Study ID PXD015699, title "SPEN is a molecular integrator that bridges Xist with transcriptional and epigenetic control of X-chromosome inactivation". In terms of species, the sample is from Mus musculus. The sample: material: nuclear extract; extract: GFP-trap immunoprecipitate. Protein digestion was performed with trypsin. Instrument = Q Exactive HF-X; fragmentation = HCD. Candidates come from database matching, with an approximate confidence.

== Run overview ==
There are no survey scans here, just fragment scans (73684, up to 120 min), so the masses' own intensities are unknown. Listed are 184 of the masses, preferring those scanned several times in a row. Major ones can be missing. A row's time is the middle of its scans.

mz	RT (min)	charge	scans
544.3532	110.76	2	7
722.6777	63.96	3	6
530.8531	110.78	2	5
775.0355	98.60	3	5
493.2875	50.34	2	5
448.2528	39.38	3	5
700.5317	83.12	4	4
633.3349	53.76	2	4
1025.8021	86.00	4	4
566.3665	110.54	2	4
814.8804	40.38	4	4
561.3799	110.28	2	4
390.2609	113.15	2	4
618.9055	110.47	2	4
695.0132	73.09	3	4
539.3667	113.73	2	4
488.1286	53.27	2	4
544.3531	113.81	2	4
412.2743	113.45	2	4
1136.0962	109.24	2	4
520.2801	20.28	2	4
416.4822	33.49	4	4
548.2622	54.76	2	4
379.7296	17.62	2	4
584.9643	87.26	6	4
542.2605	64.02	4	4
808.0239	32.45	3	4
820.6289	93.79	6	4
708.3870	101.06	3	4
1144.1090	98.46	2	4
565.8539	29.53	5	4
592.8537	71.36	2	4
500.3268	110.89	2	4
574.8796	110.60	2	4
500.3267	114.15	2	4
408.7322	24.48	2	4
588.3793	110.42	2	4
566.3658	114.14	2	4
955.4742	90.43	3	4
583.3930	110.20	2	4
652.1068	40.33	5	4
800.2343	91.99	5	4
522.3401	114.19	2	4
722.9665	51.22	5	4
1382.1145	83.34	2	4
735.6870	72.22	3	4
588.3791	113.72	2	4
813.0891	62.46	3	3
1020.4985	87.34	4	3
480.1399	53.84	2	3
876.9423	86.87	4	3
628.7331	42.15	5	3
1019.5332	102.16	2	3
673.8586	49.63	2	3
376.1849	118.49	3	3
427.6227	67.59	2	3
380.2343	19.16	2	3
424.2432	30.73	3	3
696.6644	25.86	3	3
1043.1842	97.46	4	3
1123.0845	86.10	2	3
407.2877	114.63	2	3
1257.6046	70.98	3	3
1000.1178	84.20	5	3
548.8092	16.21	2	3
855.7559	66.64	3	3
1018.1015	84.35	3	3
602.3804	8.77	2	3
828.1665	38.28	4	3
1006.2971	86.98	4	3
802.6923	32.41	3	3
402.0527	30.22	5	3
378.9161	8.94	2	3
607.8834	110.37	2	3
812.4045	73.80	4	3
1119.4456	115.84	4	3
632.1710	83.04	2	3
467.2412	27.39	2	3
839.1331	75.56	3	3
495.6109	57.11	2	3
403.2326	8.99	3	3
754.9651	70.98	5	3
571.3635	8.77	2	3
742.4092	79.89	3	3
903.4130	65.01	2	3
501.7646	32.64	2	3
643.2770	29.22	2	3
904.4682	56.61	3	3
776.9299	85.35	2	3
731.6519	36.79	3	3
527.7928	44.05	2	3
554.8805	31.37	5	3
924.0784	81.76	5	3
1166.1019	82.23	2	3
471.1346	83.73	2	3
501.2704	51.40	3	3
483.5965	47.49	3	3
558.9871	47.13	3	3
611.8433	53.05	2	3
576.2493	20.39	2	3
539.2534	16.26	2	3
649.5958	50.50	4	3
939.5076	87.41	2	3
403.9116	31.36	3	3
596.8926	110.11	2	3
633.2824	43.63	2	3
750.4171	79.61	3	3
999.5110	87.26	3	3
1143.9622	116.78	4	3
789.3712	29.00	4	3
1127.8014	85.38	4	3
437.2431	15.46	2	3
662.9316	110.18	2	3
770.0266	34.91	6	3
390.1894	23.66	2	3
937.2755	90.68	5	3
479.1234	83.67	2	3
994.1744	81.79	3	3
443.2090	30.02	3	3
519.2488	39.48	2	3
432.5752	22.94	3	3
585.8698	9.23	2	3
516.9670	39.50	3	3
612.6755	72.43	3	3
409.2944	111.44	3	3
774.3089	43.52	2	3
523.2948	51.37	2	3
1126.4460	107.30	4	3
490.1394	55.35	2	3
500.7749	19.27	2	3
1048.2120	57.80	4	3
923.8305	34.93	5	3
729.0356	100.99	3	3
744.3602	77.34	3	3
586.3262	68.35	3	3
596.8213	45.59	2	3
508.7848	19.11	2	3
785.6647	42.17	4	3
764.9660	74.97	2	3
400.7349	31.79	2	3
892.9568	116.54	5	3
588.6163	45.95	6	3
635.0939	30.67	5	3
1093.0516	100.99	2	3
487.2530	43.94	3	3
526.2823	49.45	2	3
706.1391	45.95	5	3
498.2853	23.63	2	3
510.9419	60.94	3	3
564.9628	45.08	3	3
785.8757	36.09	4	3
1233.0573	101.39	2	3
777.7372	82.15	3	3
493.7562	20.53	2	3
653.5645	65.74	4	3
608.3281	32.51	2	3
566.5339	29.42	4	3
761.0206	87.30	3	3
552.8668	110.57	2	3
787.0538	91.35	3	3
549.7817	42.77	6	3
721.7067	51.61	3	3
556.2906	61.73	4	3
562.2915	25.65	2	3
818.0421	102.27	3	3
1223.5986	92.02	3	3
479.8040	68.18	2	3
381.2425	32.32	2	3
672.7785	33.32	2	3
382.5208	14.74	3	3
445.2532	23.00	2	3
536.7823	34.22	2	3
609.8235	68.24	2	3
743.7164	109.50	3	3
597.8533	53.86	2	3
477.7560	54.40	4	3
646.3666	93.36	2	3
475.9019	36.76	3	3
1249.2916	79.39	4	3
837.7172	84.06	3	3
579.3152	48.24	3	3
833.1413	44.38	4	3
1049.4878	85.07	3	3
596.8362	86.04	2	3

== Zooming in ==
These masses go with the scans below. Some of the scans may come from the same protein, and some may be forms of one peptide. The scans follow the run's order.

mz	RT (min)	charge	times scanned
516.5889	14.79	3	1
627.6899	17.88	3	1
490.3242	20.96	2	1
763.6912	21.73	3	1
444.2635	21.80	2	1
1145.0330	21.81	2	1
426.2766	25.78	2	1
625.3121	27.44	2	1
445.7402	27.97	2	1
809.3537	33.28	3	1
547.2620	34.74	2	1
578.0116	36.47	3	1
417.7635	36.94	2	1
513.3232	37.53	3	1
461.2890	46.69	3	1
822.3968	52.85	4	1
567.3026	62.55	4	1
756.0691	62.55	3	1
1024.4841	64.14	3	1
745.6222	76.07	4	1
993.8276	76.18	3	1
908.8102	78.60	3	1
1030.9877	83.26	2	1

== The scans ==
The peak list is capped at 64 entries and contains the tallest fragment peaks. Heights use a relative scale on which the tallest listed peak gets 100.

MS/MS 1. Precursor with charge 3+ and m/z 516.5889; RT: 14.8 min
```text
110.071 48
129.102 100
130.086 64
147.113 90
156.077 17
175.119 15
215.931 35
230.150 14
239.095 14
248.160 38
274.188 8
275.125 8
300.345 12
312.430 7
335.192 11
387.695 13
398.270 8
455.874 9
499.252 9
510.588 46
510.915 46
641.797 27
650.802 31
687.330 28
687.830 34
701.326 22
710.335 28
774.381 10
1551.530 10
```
Ranking:
#1 RASSRSEHSGGTSTK (0.90)
Assigned peaks:
110.071	immonium H
129.102	y1-H2O
130.086	y1-NH3
147.113	y1
230.150	y2-H2O
248.160	y2
335.192	y3
387.695	b7 2+
510.588	precursor-H2O 3+
510.915	precursor-NH3 3+
641.797	b13-H2O 2+
650.802	b13 2+
701.326	b14 2+
774.381	b7

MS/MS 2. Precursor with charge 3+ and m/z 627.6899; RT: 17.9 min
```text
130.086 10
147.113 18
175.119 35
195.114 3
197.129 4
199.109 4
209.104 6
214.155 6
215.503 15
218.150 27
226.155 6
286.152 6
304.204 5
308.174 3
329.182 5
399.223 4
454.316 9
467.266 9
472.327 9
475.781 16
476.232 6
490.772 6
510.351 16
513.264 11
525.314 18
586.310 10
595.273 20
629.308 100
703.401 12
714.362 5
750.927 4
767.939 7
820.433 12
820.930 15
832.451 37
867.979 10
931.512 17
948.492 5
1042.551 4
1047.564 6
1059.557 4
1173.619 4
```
Ranking:
#1 RKPKPTNQVEVKEEAK (0.99)
Assigned peaks:
130.086	y1-NH3
147.113	y1
199.109	internal-PT
218.150	y2
226.155	internal-KP
304.204	b5 2+
329.182	y3-H2O
467.266	b8-NH3 2+
475.781	b8 2+
476.232	y4
510.351	b4
525.314	b9 2+
703.401	y6
767.939	b13 2+
832.451	y7
867.979	b15 2+
931.512	y8
1042.551	y9-NH3
1059.557	y9
1173.619	y10

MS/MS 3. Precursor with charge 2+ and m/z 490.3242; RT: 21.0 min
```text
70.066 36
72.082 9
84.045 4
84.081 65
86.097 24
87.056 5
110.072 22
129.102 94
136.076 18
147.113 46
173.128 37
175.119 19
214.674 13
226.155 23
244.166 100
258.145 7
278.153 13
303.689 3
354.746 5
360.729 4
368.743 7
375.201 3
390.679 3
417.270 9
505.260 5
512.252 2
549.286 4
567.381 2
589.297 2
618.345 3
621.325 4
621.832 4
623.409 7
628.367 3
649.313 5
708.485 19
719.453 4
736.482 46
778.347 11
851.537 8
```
Ranking:
#1 KQRPLLPK (0.98)
Assigned peaks:
70.066	immonium P
84.045	immonium Q-NH3
84.081	immonium K-NH3
86.097	immonium L/I
129.102	y1-H2O
147.113	y1
226.155	y2-H2O
244.166	y2
303.689	b5-NH3 2+
368.743	b6 2+
417.270	b7 2+
567.381	y5
708.485	a6
719.453	b6-NH3
736.482	b6
851.537	y7

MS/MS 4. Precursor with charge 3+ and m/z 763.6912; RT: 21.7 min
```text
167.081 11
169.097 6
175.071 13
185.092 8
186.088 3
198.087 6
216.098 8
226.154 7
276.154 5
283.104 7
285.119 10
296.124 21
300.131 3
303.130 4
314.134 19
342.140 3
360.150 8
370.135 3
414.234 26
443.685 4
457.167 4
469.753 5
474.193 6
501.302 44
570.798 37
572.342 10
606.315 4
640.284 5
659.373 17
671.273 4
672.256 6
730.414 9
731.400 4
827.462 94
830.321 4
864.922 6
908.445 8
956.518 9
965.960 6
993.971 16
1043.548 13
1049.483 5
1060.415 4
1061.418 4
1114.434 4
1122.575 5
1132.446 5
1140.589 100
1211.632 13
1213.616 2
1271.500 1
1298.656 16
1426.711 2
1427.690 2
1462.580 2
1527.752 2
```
Ranking:
#1 SSQGNSSNTQSAPSEPASAPKEK (0.99)
Assigned peaks:
167.081	internal-PS-H2O
169.097	internal-AP
175.071	b2
185.092	internal-PS
186.088	internal-QG
198.087	internal-SQ-H2O
216.098	internal-SQ
226.154	internal-PK
276.154	y2
285.119	b3-H2O
296.124	internal-PSE-H2O
300.131	internal-QGN
303.130	b3
314.134	internal-PSE
342.140	b4-H2O
360.150	b4
414.234	y8 2+
457.167	b5-NH3
469.753	y9-H2O 2+
474.193	b5
501.302	y4
570.798	y11 2+
572.342	y5
606.315	y12 2+
659.373	y6
730.414	y7
827.462	y8
864.922	y17 2+
908.445	y18 2+
993.971	y20 2+
1043.548	y10
1049.483	y21-NH3 2+
1060.415	b11-H2O
1061.418	b11-NH3
1122.575	y11-H2O
1132.446	b12-NH3
1140.589	y11
1211.632	y12
1298.656	y13
1426.711	y14
1527.752	y15

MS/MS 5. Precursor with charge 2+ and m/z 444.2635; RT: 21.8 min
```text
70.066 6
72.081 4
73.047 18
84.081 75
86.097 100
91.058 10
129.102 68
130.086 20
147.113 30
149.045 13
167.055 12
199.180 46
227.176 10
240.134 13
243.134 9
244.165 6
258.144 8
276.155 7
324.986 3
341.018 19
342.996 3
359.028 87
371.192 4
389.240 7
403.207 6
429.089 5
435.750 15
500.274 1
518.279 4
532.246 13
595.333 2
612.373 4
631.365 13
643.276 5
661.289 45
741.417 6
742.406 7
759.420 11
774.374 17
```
Ranking:
#1 KQLELEK (0.98)
Assigned peaks:
84.081	immonium K-NH3
86.097	immonium L/I
129.102	y1-H2O
130.086	y1-NH3
147.113	y1
240.134	b2-NH3
258.144	y2-H2O
276.155	y2
371.192	internal-QLE
389.240	y3
435.750	precursor-NH3 2+
500.274	y4-H2O
518.279	y4
612.373	b5
631.365	y5
741.417	b6
742.406	y6-NH3
759.420	y6

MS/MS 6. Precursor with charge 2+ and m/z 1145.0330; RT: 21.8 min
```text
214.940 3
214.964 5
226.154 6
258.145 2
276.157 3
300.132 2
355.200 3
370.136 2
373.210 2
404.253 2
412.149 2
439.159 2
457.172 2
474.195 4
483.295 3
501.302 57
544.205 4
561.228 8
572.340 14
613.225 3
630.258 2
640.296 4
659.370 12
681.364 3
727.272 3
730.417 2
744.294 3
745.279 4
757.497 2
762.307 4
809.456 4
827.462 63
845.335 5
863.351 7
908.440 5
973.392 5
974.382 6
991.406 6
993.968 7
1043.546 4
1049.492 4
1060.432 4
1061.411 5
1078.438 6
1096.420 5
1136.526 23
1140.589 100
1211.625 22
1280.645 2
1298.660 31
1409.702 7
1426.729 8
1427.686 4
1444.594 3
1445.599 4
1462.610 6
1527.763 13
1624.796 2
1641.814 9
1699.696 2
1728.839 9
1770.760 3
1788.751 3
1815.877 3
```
Same neutral mass as scan 4, in a different charge state and at about the same time. The peaks in common include scan 4's y10, y11, y12, y13, y14, y15, y18 2+ and y20 2+.
Ranking:
#1 SSQGNSSNTQSAPSEPASAPKEK (0.99)
Assigned peaks:
226.154	internal-PK
258.145	y2-H2O
276.157	y2
300.132	internal-QGN
355.200	internal-PKE
404.253	y3
457.172	b5-NH3
474.195	b5
483.295	y4-H2O
501.302	y4
544.205	b6-NH3
561.228	b6
572.340	y5
659.370	y6
730.417	y7
744.294	b8-H2O
745.279	b8-NH3
762.307	b8
809.456	y8-H2O
827.462	y8
845.335	b9-H2O
863.351	b9
908.440	y18 2+
973.392	b10-H2O
974.382	b10-NH3
991.406	b10
993.968	y20 2+
1043.546	y10
1049.492	y21-NH3 2+
1060.432	b11-H2O
1061.411	b11-NH3
1078.438	b11
1136.526	precursor-NH3 2+
1140.589	y11
1211.625	y12
1280.645	y13-H2O
1298.660	y13
1409.702	y14-NH3
1426.729	y14
1444.594	b15-H2O
1445.599	b15-NH3
1462.610	b15
1527.763	y15
1624.796	y16-NH3
1641.814	y16
1699.696	b18-H2O
1728.839	y17
1770.760	b19-H2O
1788.751	b19
1815.877	y18

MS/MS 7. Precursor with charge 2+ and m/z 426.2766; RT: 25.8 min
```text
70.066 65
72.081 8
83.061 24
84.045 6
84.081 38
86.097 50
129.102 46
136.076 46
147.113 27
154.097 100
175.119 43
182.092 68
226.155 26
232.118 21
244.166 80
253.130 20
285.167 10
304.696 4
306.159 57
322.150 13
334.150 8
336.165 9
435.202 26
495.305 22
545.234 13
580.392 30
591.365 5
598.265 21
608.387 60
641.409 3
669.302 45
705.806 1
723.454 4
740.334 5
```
Compared with scan 3, this peptide measures about 128.10 Da lighter. Recurring here: that scan's y1 and y2. Shifted by that mass, divided by the ion's charge: that scan's b6 to 608.387 (b5 here), b6 2+ to 304.696 (b5 2+ here).
Ranking:
#1 QRPLLPK (0.90)
Assigned peaks:
70.066	immonium P
84.045	immonium Q-NH3
84.081	immonium K-NH3
86.097	immonium L/I
129.102	y1-H2O
147.113	y1
226.155	y2-H2O
244.166	y2
285.167	b2
304.696	b5 2+
495.305	b4
580.392	a5
591.365	b5-NH3
608.387	b5

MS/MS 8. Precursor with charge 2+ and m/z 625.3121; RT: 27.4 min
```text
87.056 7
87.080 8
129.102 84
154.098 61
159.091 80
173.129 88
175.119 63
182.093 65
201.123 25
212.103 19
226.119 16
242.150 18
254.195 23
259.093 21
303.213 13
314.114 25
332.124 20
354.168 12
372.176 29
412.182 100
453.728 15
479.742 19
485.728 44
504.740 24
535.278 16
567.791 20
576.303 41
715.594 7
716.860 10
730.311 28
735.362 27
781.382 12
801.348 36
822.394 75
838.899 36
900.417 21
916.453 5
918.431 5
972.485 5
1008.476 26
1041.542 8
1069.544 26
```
Ranking:
#1 AGLWSSSEEKR (0.99)
Assigned peaks:
159.091	immonium W
175.119	y1
242.150	b3
303.213	y2
504.740	y8 2+
735.362	y6
822.394	y7
1008.476	y8

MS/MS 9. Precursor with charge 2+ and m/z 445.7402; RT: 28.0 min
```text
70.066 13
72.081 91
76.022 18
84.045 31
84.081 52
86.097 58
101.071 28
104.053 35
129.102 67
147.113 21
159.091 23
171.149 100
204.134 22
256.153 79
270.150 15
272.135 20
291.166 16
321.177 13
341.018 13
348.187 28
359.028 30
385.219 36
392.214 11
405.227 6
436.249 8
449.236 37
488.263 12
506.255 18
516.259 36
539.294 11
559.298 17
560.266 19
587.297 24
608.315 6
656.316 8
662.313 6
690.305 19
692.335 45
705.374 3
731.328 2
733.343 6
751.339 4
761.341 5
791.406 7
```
Ranking:
#1 VVWNASSK (0.99)
Assigned peaks:
72.081	immonium V
84.081	immonium K-NH3
129.102	y1-H2O
147.113	y1
159.091	immonium W
171.149	a2
321.177	y3
385.219	b3
392.214	y4
506.255	y5
692.335	y6
791.406	y7
Probably co-isolated: RDLMACAQTGSGK, charge 3, m/z 446.55; its peaks: y2 204.134, b2 272.135, y3 291.166, y4 348.187, y5 449.236, b4 516.259, b5 587.297, b6 690.305, y8 751.339, b7 761.341

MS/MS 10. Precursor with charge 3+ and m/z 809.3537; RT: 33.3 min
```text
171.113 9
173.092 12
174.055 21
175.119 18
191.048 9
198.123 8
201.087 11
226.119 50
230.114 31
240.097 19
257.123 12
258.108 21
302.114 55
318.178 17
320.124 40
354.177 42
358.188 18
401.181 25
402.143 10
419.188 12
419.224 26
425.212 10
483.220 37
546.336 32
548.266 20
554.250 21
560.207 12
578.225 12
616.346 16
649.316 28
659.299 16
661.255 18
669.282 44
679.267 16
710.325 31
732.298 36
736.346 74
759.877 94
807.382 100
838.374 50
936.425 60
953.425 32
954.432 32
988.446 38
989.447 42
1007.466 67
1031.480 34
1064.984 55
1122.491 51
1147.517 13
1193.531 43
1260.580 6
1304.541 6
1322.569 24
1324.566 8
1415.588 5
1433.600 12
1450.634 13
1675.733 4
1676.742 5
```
Ranking:
#1 SCTQSATAPQQEADAEASTETGNK with an M+1 precursor (0.99)
Assigned peaks:
173.092	internal-AT
191.048	b2
198.123	internal-PQ-CO
201.087	internal-EA
226.119	internal-PQ
230.114	internal-TQ
240.097	internal-QE-H2O
257.123	internal-QQ
258.108	internal-QE
318.178	y3
354.177	internal-PQQ
402.143	b4-H2O
419.224	y4
425.212	internal-APQQ
483.220	internal-PQQE
548.266	y5
560.207	b6-H2O
578.225	b6
649.316	y6
661.255	b7-H2O
669.282	internal-PQQEAD
679.267	b7
732.298	b8-H2O
736.346	y7
807.382	y8
838.374	y16 2+
936.425	y9
989.447	y10-H2O
1007.466	y10
1122.491	y11
1193.531	y12
1304.541	y13-H2O
1322.569	y13
1433.600	y14-NH3
1450.634	y14
1675.733	y16
1676.742	y16 iso1

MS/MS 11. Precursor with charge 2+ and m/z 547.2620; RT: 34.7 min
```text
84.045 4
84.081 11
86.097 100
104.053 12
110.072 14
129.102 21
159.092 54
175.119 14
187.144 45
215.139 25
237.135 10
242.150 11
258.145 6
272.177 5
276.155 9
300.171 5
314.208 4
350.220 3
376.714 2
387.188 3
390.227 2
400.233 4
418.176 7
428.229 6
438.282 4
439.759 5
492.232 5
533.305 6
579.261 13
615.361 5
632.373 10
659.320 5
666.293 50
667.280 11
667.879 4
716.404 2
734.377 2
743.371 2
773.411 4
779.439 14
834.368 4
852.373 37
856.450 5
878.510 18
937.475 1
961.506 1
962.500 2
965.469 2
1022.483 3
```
Compared with scan 8, this peptide measures about 156.10 Da lighter. Shared peaks include that scan's b3. Shifted by that mass: that scan's y6 to 579.261 (y5 here), y7 to 666.293 (y6 here), y8 to 852.373 (y7 here).
Ranking:
#1 AGLWSSSEEK (0.99)
Assigned peaks:
84.045	immonium E-H2O
84.081	immonium K-NH3
86.097	immonium L/I
129.102	y1-H2O
159.092	immonium W
242.150	b3
258.145	y2-H2O
272.177	internal-LW-CO
276.155	y2
300.171	internal-LW
387.188	y3-H2O
400.233	a4
418.176	y7-NH3 2+
428.229	b4
492.232	y4
579.261	y5
666.293	y6
834.368	y7-H2O
852.373	y7
1022.483	y9
Probably co-isolated: TIVFVETKR, charge 2, m/z 546.82; its peaks: y1 175.119, b2 215.139, b3 314.208, y4 533.305, y5 632.373, y6 779.439, y7 878.510

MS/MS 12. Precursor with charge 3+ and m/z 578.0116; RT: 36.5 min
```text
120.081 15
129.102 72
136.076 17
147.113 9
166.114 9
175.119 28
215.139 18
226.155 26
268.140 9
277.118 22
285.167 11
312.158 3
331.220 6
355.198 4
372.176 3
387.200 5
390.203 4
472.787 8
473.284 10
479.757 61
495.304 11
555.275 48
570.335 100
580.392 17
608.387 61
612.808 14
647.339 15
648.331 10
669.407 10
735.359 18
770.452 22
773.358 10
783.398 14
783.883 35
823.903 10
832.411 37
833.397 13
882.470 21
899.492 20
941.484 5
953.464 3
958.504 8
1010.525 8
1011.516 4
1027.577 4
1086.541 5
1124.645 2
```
Against scan 7, this peptide measures about 880.47 Da heavier. Recurring here: scan 7's b2, b4 and b5. Shifted by that mass: scan 7's y2 to 1124.645 (y10 here).
Ranking:
#1 QRPLLPKETVPAVQR (0.99)
Assigned peaks:
175.119	y1
268.140	b2-NH3
285.167	b2
355.198	internal-PKE
472.787	b8-H2O 2+
473.284	y4
495.304	b4
570.335	y5
580.392	a5
608.387	b5
669.407	y6
770.452	y7
882.470	y8-NH3
899.492	y8
1124.645	y10

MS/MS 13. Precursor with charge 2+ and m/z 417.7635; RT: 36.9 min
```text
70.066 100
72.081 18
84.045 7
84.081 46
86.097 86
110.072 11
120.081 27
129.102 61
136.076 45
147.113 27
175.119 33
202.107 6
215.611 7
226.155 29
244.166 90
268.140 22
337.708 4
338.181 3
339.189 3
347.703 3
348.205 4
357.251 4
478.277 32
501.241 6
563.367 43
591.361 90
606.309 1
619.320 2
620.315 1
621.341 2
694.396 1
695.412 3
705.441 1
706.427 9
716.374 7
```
Compared with scan 7, the neutral mass is about 17.03 Da lighter. Shared peaks include that scan's y1 and y2. Shifted by that mass: scan 7's b2 to 268.140, b4 to 478.277, b5 to 591.361.
Ranking:
#1 (pyro)-QRPLLPK (0.95)
Assigned peaks:
70.066	immonium P
84.045	a1
84.081	immonium K-NH3
86.097	immonium L/I
129.102	y1-H2O
147.113	y1
226.155	y2-H2O
244.166	y2
268.140	b2
357.251	y3
478.277	b4
563.367	a5
591.361	b5

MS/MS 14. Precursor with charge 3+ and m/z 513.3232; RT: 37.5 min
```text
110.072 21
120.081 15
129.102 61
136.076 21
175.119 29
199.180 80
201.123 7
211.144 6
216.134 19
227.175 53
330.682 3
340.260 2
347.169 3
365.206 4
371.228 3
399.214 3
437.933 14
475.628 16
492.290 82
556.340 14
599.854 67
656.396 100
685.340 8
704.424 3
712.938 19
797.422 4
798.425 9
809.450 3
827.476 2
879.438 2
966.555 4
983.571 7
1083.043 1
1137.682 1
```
Ranking:
#1 ILLSKPLLSGGAGRR (0.99)
Assigned peaks:
175.119	y1
199.180	a2
201.123	internal-LS
211.144	internal-PL
216.134	internal-SK
227.175	b2
330.682	y7 2+
340.260	b3
371.228	internal-LLSG
437.933	y13 3+
475.628	y14 3+
492.290	y10 2+
556.340	y11 2+
599.854	y12 2+
656.396	y13 2+
704.424	y14-NH3 2+
712.938	y14 2+
966.555	y10-NH3
983.571	y10

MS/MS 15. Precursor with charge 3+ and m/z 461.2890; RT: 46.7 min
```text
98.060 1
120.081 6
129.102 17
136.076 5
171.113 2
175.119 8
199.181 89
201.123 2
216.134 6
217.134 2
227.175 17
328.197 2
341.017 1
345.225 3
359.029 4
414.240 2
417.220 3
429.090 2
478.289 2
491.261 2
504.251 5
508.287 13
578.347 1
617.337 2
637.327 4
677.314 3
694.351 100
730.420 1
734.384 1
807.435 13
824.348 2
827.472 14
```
Compared with scan 14, this peptide measures about 156.10 Da lighter. Recurring here: that scan's b2 and y1. Shifted by that mass, divided by the ion's charge: that scan's y10 to 827.472 (y9 here), y10 2+ to 414.240 (y9 2+ here), y11 2+ to 478.289 (y10 2+ here), y13 2+ to 578.347 (y12 2+ here).
Ranking:
#1 ILLSKPLLSGGAGR (0.99)
Assigned peaks:
175.119	y1
199.181	a2
201.123	internal-LS
216.134	internal-SK
227.175	b2
414.240	y9 2+
417.220	y5
478.289	y10 2+
504.251	y6
578.347	y12 2+
617.337	y7
730.420	y8
827.472	y9

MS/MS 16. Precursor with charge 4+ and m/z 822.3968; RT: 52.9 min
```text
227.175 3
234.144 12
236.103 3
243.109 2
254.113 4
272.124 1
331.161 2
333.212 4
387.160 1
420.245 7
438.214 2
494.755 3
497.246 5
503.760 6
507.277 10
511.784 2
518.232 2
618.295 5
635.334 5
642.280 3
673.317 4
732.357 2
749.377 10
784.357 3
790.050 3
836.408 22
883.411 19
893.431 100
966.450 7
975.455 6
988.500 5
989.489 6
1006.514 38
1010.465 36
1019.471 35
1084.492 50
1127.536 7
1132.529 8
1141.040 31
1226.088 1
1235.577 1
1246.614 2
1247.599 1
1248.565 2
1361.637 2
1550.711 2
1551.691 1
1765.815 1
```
Ranking:
#1 SKDSSNSTLDLSGSRETPSSMLLGSNQSSVSK (0.90)
Assigned peaks:
227.175	internal-LL
234.144	y2
243.109	internal-NQ
254.113	internal-PSS-H2O
272.124	internal-PSS
331.161	b3
333.212	y3
387.160	internal-GSNQ
420.245	y4
438.214	y9-H2O 2+
494.755	y10-H2O 2+
503.760	y10 2+
507.277	y5
518.232	b10 2+
618.295	b12 2+
635.334	y6
732.357	y7-NH3
749.377	y7
836.408	y8
883.411	b17 2+
893.431	y9
966.450	b19-H2O 2+
975.455	b19 2+
988.500	y10-H2O
989.489	y10-NH3
1006.514	y10
1010.465	b20-NH3 2+
1084.492	b21 2+
1132.529	b22-NH3 2+
1141.040	b22 2+
1226.088	b24 2+
1235.577	b12
1765.815	b17

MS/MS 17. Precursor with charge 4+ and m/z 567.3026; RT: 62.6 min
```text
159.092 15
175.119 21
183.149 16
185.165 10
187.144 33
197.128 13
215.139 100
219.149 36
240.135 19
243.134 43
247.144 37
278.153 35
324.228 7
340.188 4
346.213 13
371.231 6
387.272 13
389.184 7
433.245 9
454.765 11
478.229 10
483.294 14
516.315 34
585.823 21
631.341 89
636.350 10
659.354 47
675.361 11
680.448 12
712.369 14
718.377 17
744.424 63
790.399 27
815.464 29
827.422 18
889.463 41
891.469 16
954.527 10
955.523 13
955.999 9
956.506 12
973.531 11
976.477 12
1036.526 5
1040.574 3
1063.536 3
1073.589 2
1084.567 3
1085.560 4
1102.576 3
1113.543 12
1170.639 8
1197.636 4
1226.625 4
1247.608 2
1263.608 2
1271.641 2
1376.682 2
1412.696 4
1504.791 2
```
Ranking:
#1 IEIEKLQWLHQQELAEMK (0.99)
Assigned peaks:
159.092	immonium W
215.139	a2
243.134	b2
278.153	y2
371.231	internal-IEK
389.184	y3-H2O
478.229	y4
675.361	y16 3+
718.377	y17 3+
827.422	y13 2+
891.469	y14 2+
955.999	y15 2+
956.506	y15 2+ iso1
976.477	y8
1040.574	b8
1113.543	y9
1226.625	y10
1412.696	y11
Probably co-isolated: SGKPILEGTALDEVLR, charge 3, m/z 566.65; its peaks: y1 175.119, y3 387.272, b5 483.294, y4 516.315, y5 631.341, y6 744.424, y7 815.464, b10 954.527, y9 973.531, y10 1102.576

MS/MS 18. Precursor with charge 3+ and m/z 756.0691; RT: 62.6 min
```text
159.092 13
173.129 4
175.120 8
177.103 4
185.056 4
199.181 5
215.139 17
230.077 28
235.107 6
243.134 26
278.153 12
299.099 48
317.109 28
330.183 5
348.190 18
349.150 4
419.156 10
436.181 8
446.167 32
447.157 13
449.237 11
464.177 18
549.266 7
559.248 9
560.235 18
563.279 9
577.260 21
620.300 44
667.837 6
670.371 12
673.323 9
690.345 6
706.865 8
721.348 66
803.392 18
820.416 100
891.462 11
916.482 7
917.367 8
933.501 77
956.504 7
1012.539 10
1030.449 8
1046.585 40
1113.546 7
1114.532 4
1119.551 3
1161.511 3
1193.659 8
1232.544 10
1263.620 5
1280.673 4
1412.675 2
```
The same neutral mass as scan 17, in a different charge state and at about the same time. Shared peaks include scan 17's b2, y2, y9, y11 and y14 2+.
Ranking:
#1 IEIEKLQWLHQQELAEMK (0.90)
Assigned peaks:
159.092	immonium W
215.139	a2
243.134	b2
278.153	y2
706.865	y11 2+
891.462	y14 2+
1012.539	y16 2+
1113.546	y9
1412.675	y11

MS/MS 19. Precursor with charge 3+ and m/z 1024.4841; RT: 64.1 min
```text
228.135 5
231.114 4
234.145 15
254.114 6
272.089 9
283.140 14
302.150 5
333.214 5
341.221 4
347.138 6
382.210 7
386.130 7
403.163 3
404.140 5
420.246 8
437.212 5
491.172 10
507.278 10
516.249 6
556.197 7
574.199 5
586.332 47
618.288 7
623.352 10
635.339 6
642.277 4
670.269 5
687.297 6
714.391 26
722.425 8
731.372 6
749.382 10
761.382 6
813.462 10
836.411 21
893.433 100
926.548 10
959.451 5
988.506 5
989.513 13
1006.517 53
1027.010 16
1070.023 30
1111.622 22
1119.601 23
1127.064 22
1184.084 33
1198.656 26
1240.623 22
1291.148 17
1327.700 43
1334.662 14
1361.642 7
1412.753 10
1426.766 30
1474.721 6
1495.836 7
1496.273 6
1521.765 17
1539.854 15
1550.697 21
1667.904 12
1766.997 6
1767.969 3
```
Compared with scan 16, this peptide measures about 215.13 Da lighter. Recurring here: that scan's y3, y4, y5, y6, y7, y8, y9 and y10. Shifted by that mass: that scan's b17 to 1550.697 (b15 here).
Ranking:
#1 DSSNSTLDLSGSRETPSSMLLGSNQSSVSK (0.99)
Assigned peaks:
234.145	y2
272.089	b3-H2O
333.214	y3
386.130	b4-H2O
403.163	internal-PSSM
404.140	b4
420.246	y4
491.172	b5
507.278	y5
516.249	internal-PSSML
635.339	y6
687.297	b7-H2O
731.372	y7-H2O
749.382	y7
761.382	y15 2+
836.411	y8
893.433	y9
988.506	y10-H2O
1006.517	y10
1070.023	y21 2+
1119.601	y11
1184.084	y23 2+
1240.623	y24 2+
1291.148	y25 2+
1334.662	y26 2+
1521.765	y15
1550.697	b15

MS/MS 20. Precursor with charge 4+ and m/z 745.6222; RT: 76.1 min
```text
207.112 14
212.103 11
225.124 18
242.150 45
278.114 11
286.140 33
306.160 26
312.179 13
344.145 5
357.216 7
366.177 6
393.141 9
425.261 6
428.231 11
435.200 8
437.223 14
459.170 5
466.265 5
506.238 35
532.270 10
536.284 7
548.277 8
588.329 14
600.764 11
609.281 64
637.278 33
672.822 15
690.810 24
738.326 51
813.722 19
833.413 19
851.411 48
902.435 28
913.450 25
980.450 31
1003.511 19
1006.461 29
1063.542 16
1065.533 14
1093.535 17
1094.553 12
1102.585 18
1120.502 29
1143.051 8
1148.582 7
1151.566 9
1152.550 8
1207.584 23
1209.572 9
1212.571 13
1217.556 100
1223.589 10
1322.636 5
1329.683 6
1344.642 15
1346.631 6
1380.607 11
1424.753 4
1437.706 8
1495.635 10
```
Ranking:
#1 LQWLHQQELAEMKHNLELTMAEMR (0.99)
Assigned peaks:
225.124	b2-NH3
242.150	b2
306.160	y2
428.231	b3
435.200	y3
506.238	y4
532.270	b8 2+
637.278	y5
672.822	y11 2+
738.326	y6
813.722	y20 3+
833.413	y7-H2O
851.411	y7
902.435	y15 2+
913.450	y22 3+
980.450	y8
1063.542	b8
1093.535	y9
1143.051	y19-NH3 2+
1151.566	y19 2+
1207.584	y10
1344.642	y11

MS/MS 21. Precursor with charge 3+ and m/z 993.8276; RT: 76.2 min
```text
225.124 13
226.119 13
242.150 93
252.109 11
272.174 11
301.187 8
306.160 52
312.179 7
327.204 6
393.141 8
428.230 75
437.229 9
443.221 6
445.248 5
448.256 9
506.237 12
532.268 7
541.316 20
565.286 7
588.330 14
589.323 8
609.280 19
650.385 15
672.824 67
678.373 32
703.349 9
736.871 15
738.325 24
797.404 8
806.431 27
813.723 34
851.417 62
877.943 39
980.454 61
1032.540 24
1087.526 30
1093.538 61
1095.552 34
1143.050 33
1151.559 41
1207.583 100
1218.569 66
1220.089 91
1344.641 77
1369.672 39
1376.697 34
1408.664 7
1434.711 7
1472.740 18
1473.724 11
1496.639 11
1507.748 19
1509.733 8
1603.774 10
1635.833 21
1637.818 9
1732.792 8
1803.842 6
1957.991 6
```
The same neutral mass as scan 20, at another charge and at about the same time. Recurring here: scan 20's y6, y7, y8, y9, y10, y11, y11 2+ and y19 2+.
Ranking:
#1 LQWLHQQELAEMKHNLELTMAEMR (0.99)
Assigned peaks:
225.124	b2-NH3
242.150	b2
252.109	internal-HN
306.160	y2
428.230	b3
437.229	internal-WLH
506.237	y4
532.268	b8 2+
541.316	b4
565.286	internal-QWLH
672.824	y11 2+
678.373	b5
736.871	y12 2+
738.325	y6
806.431	b6
851.417	y7
877.943	b14-H2O 2+
980.454	y8
1087.526	y18 2+
1093.538	y9
1143.050	y19-NH3 2+
1151.559	y19 2+
1207.583	y10
1220.089	y20 2+
1344.641	y11
1369.672	y22 2+
1376.697	b11
1472.740	y12
1507.748	b12
1603.774	y13
1635.833	b13
1803.842	y15

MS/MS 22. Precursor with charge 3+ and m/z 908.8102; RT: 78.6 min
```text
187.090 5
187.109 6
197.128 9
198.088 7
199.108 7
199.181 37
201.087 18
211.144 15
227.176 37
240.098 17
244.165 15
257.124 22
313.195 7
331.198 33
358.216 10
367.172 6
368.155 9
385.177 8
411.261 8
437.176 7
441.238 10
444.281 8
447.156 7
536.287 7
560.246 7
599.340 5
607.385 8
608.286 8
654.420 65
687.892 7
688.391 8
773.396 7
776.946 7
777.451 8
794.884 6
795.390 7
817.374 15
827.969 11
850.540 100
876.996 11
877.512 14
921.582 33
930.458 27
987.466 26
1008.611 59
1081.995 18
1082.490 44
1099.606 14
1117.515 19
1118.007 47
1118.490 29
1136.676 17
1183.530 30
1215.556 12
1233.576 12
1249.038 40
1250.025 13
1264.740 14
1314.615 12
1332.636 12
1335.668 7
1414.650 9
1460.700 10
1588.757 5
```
Ranking:
#1 AEMDLKELSESVQQQSAPVPLISPK (0.99)
Assigned peaks:
187.109	internal-SV
197.128	internal-PV
199.181	internal-LI-CO
201.087	b2
211.144	internal-PL
227.176	internal-LI
244.165	y2
257.124	internal-QQ
331.198	y3
411.261	internal-PLIS
444.281	y4
447.156	b4
560.246	b5
607.385	internal-PVPLIS
608.286	b11-H2O 2+
654.420	y6
687.892	y13-H2O 2+
688.391	y13-NH3 2+
794.884	b14 2+
795.390	b14 2+ iso1
817.374	b7
850.540	y8
921.582	y9
930.458	b8
1008.611	y10
1136.676	y11
1215.556	b11-H2O
1233.576	b11
1264.740	y12
1314.615	b12-H2O
1332.636	b12
1460.700	b13
1588.757	b14

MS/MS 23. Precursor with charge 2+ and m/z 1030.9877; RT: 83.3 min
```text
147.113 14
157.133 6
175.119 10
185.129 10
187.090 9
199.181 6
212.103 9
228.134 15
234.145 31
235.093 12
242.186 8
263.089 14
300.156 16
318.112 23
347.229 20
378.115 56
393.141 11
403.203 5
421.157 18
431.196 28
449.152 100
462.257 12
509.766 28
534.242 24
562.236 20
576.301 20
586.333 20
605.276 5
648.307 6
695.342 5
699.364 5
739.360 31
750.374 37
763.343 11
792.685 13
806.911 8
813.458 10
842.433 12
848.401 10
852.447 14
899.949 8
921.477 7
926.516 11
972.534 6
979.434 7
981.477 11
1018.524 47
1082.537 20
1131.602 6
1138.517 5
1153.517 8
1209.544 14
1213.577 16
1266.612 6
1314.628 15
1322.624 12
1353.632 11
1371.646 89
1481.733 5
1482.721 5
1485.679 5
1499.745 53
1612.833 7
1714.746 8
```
Ranking:
#1 MMDAIKGTMTEIYNDLSK (0.99)
Assigned peaks:
147.113	y1
157.133	internal-AI-CO
185.129	internal-AI
234.145	y2
235.093	a2
242.186	internal-IK
263.089	b2
300.156	internal-DAI
318.112	internal-MDA
347.229	y3
378.115	b3
393.141	internal-YND
421.157	a4
431.196	internal-MDAI
449.152	b4
462.257	y4
534.242	a5
562.236	b5
576.301	y5
605.276	b11 2+
739.360	y6
750.374	y13 2+
806.911	y14 2+
842.433	y15 2+
848.401	b8
852.447	y7
899.949	y16 2+
979.434	b9
1082.537	y9
1213.577	y10
1314.628	y11
1322.624	b12
1353.632	y12-H2O
1371.646	y12
1481.733	y13-H2O
1482.721	y13-NH3
1485.679	b13
1499.745	y13
1612.833	y14
1714.746	b15

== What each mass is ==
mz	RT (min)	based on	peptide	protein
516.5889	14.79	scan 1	RASSRSEHSGGTSTK	Zmynd8
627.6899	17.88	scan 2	RKPKPTNQVEVKEEAK	Zmynd8
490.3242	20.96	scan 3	KQRPLLPK	Zmynd8
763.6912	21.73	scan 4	SSQGNSSNTQSAPSEPASAPKEK	Zmynd8
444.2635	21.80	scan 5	KQLELEK	Zmynd8 (or a close relative)
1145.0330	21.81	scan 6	SSQGNSSNTQSAPSEPASAPKEK	Zmynd8
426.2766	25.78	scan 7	QRPLLPK	Zmynd8
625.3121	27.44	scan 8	AGLWSSSEEKR	Zmynd8
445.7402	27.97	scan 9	VVWNASSK	Zmynd8
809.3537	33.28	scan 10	SCTQSATAPQQEADAEASTETGNK with an M+1 precursor	Zmynd8
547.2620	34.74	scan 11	AGLWSSSEEK	Zmynd8
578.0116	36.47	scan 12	QRPLLPKETVPAVQR	Zmynd8
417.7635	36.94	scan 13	(pyro)-QRPLLPK	Zmynd8
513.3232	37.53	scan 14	ILLSKPLLSGGAGRR	Zmynd8
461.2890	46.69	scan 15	ILLSKPLLSGGAGR	Zmynd8
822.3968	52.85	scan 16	SKDSSNSTLDLSGSRETPSSMLLGSNQSSVSK	Zmynd8
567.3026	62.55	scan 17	IEIEKLQWLHQQELAEMK	Zmynd8
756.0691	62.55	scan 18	IEIEKLQWLHQQELAEMK	Zmynd8
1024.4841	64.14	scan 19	DSSNSTLDLSGSRETPSSMLLGSNQSSVSK	Zmynd8
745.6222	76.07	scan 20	LQWLHQQELAEMKHNLELTMAEMR	Zmynd8
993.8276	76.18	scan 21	LQWLHQQELAEMKHNLELTMAEMR	Zmynd8
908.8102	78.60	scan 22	AEMDLKELSESVQQQSAPVPLISPK	Zmynd8
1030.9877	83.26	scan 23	MMDAIKGTMTEIYNDLSK	Zmynd8

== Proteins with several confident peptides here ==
- Scans 1, 2, 3, 4, 5, 6, 7, 8, 9, 10, 11, 12, 13, 14, 15, 16, 17, 18, 19, 20, 21, 22 and 23: 19 peptides of Protein kinase C binding protein 1 (Zmynd8, Q80Y82). These scans cover residues 433-447, 551-575, 660-675, 831-854, 969-986, 1001-1029, 1045-1051, 1097-1143, 1150-1181 and 1214-1238 of its 1255 residues. 1 of the peptides could also come from a close relative.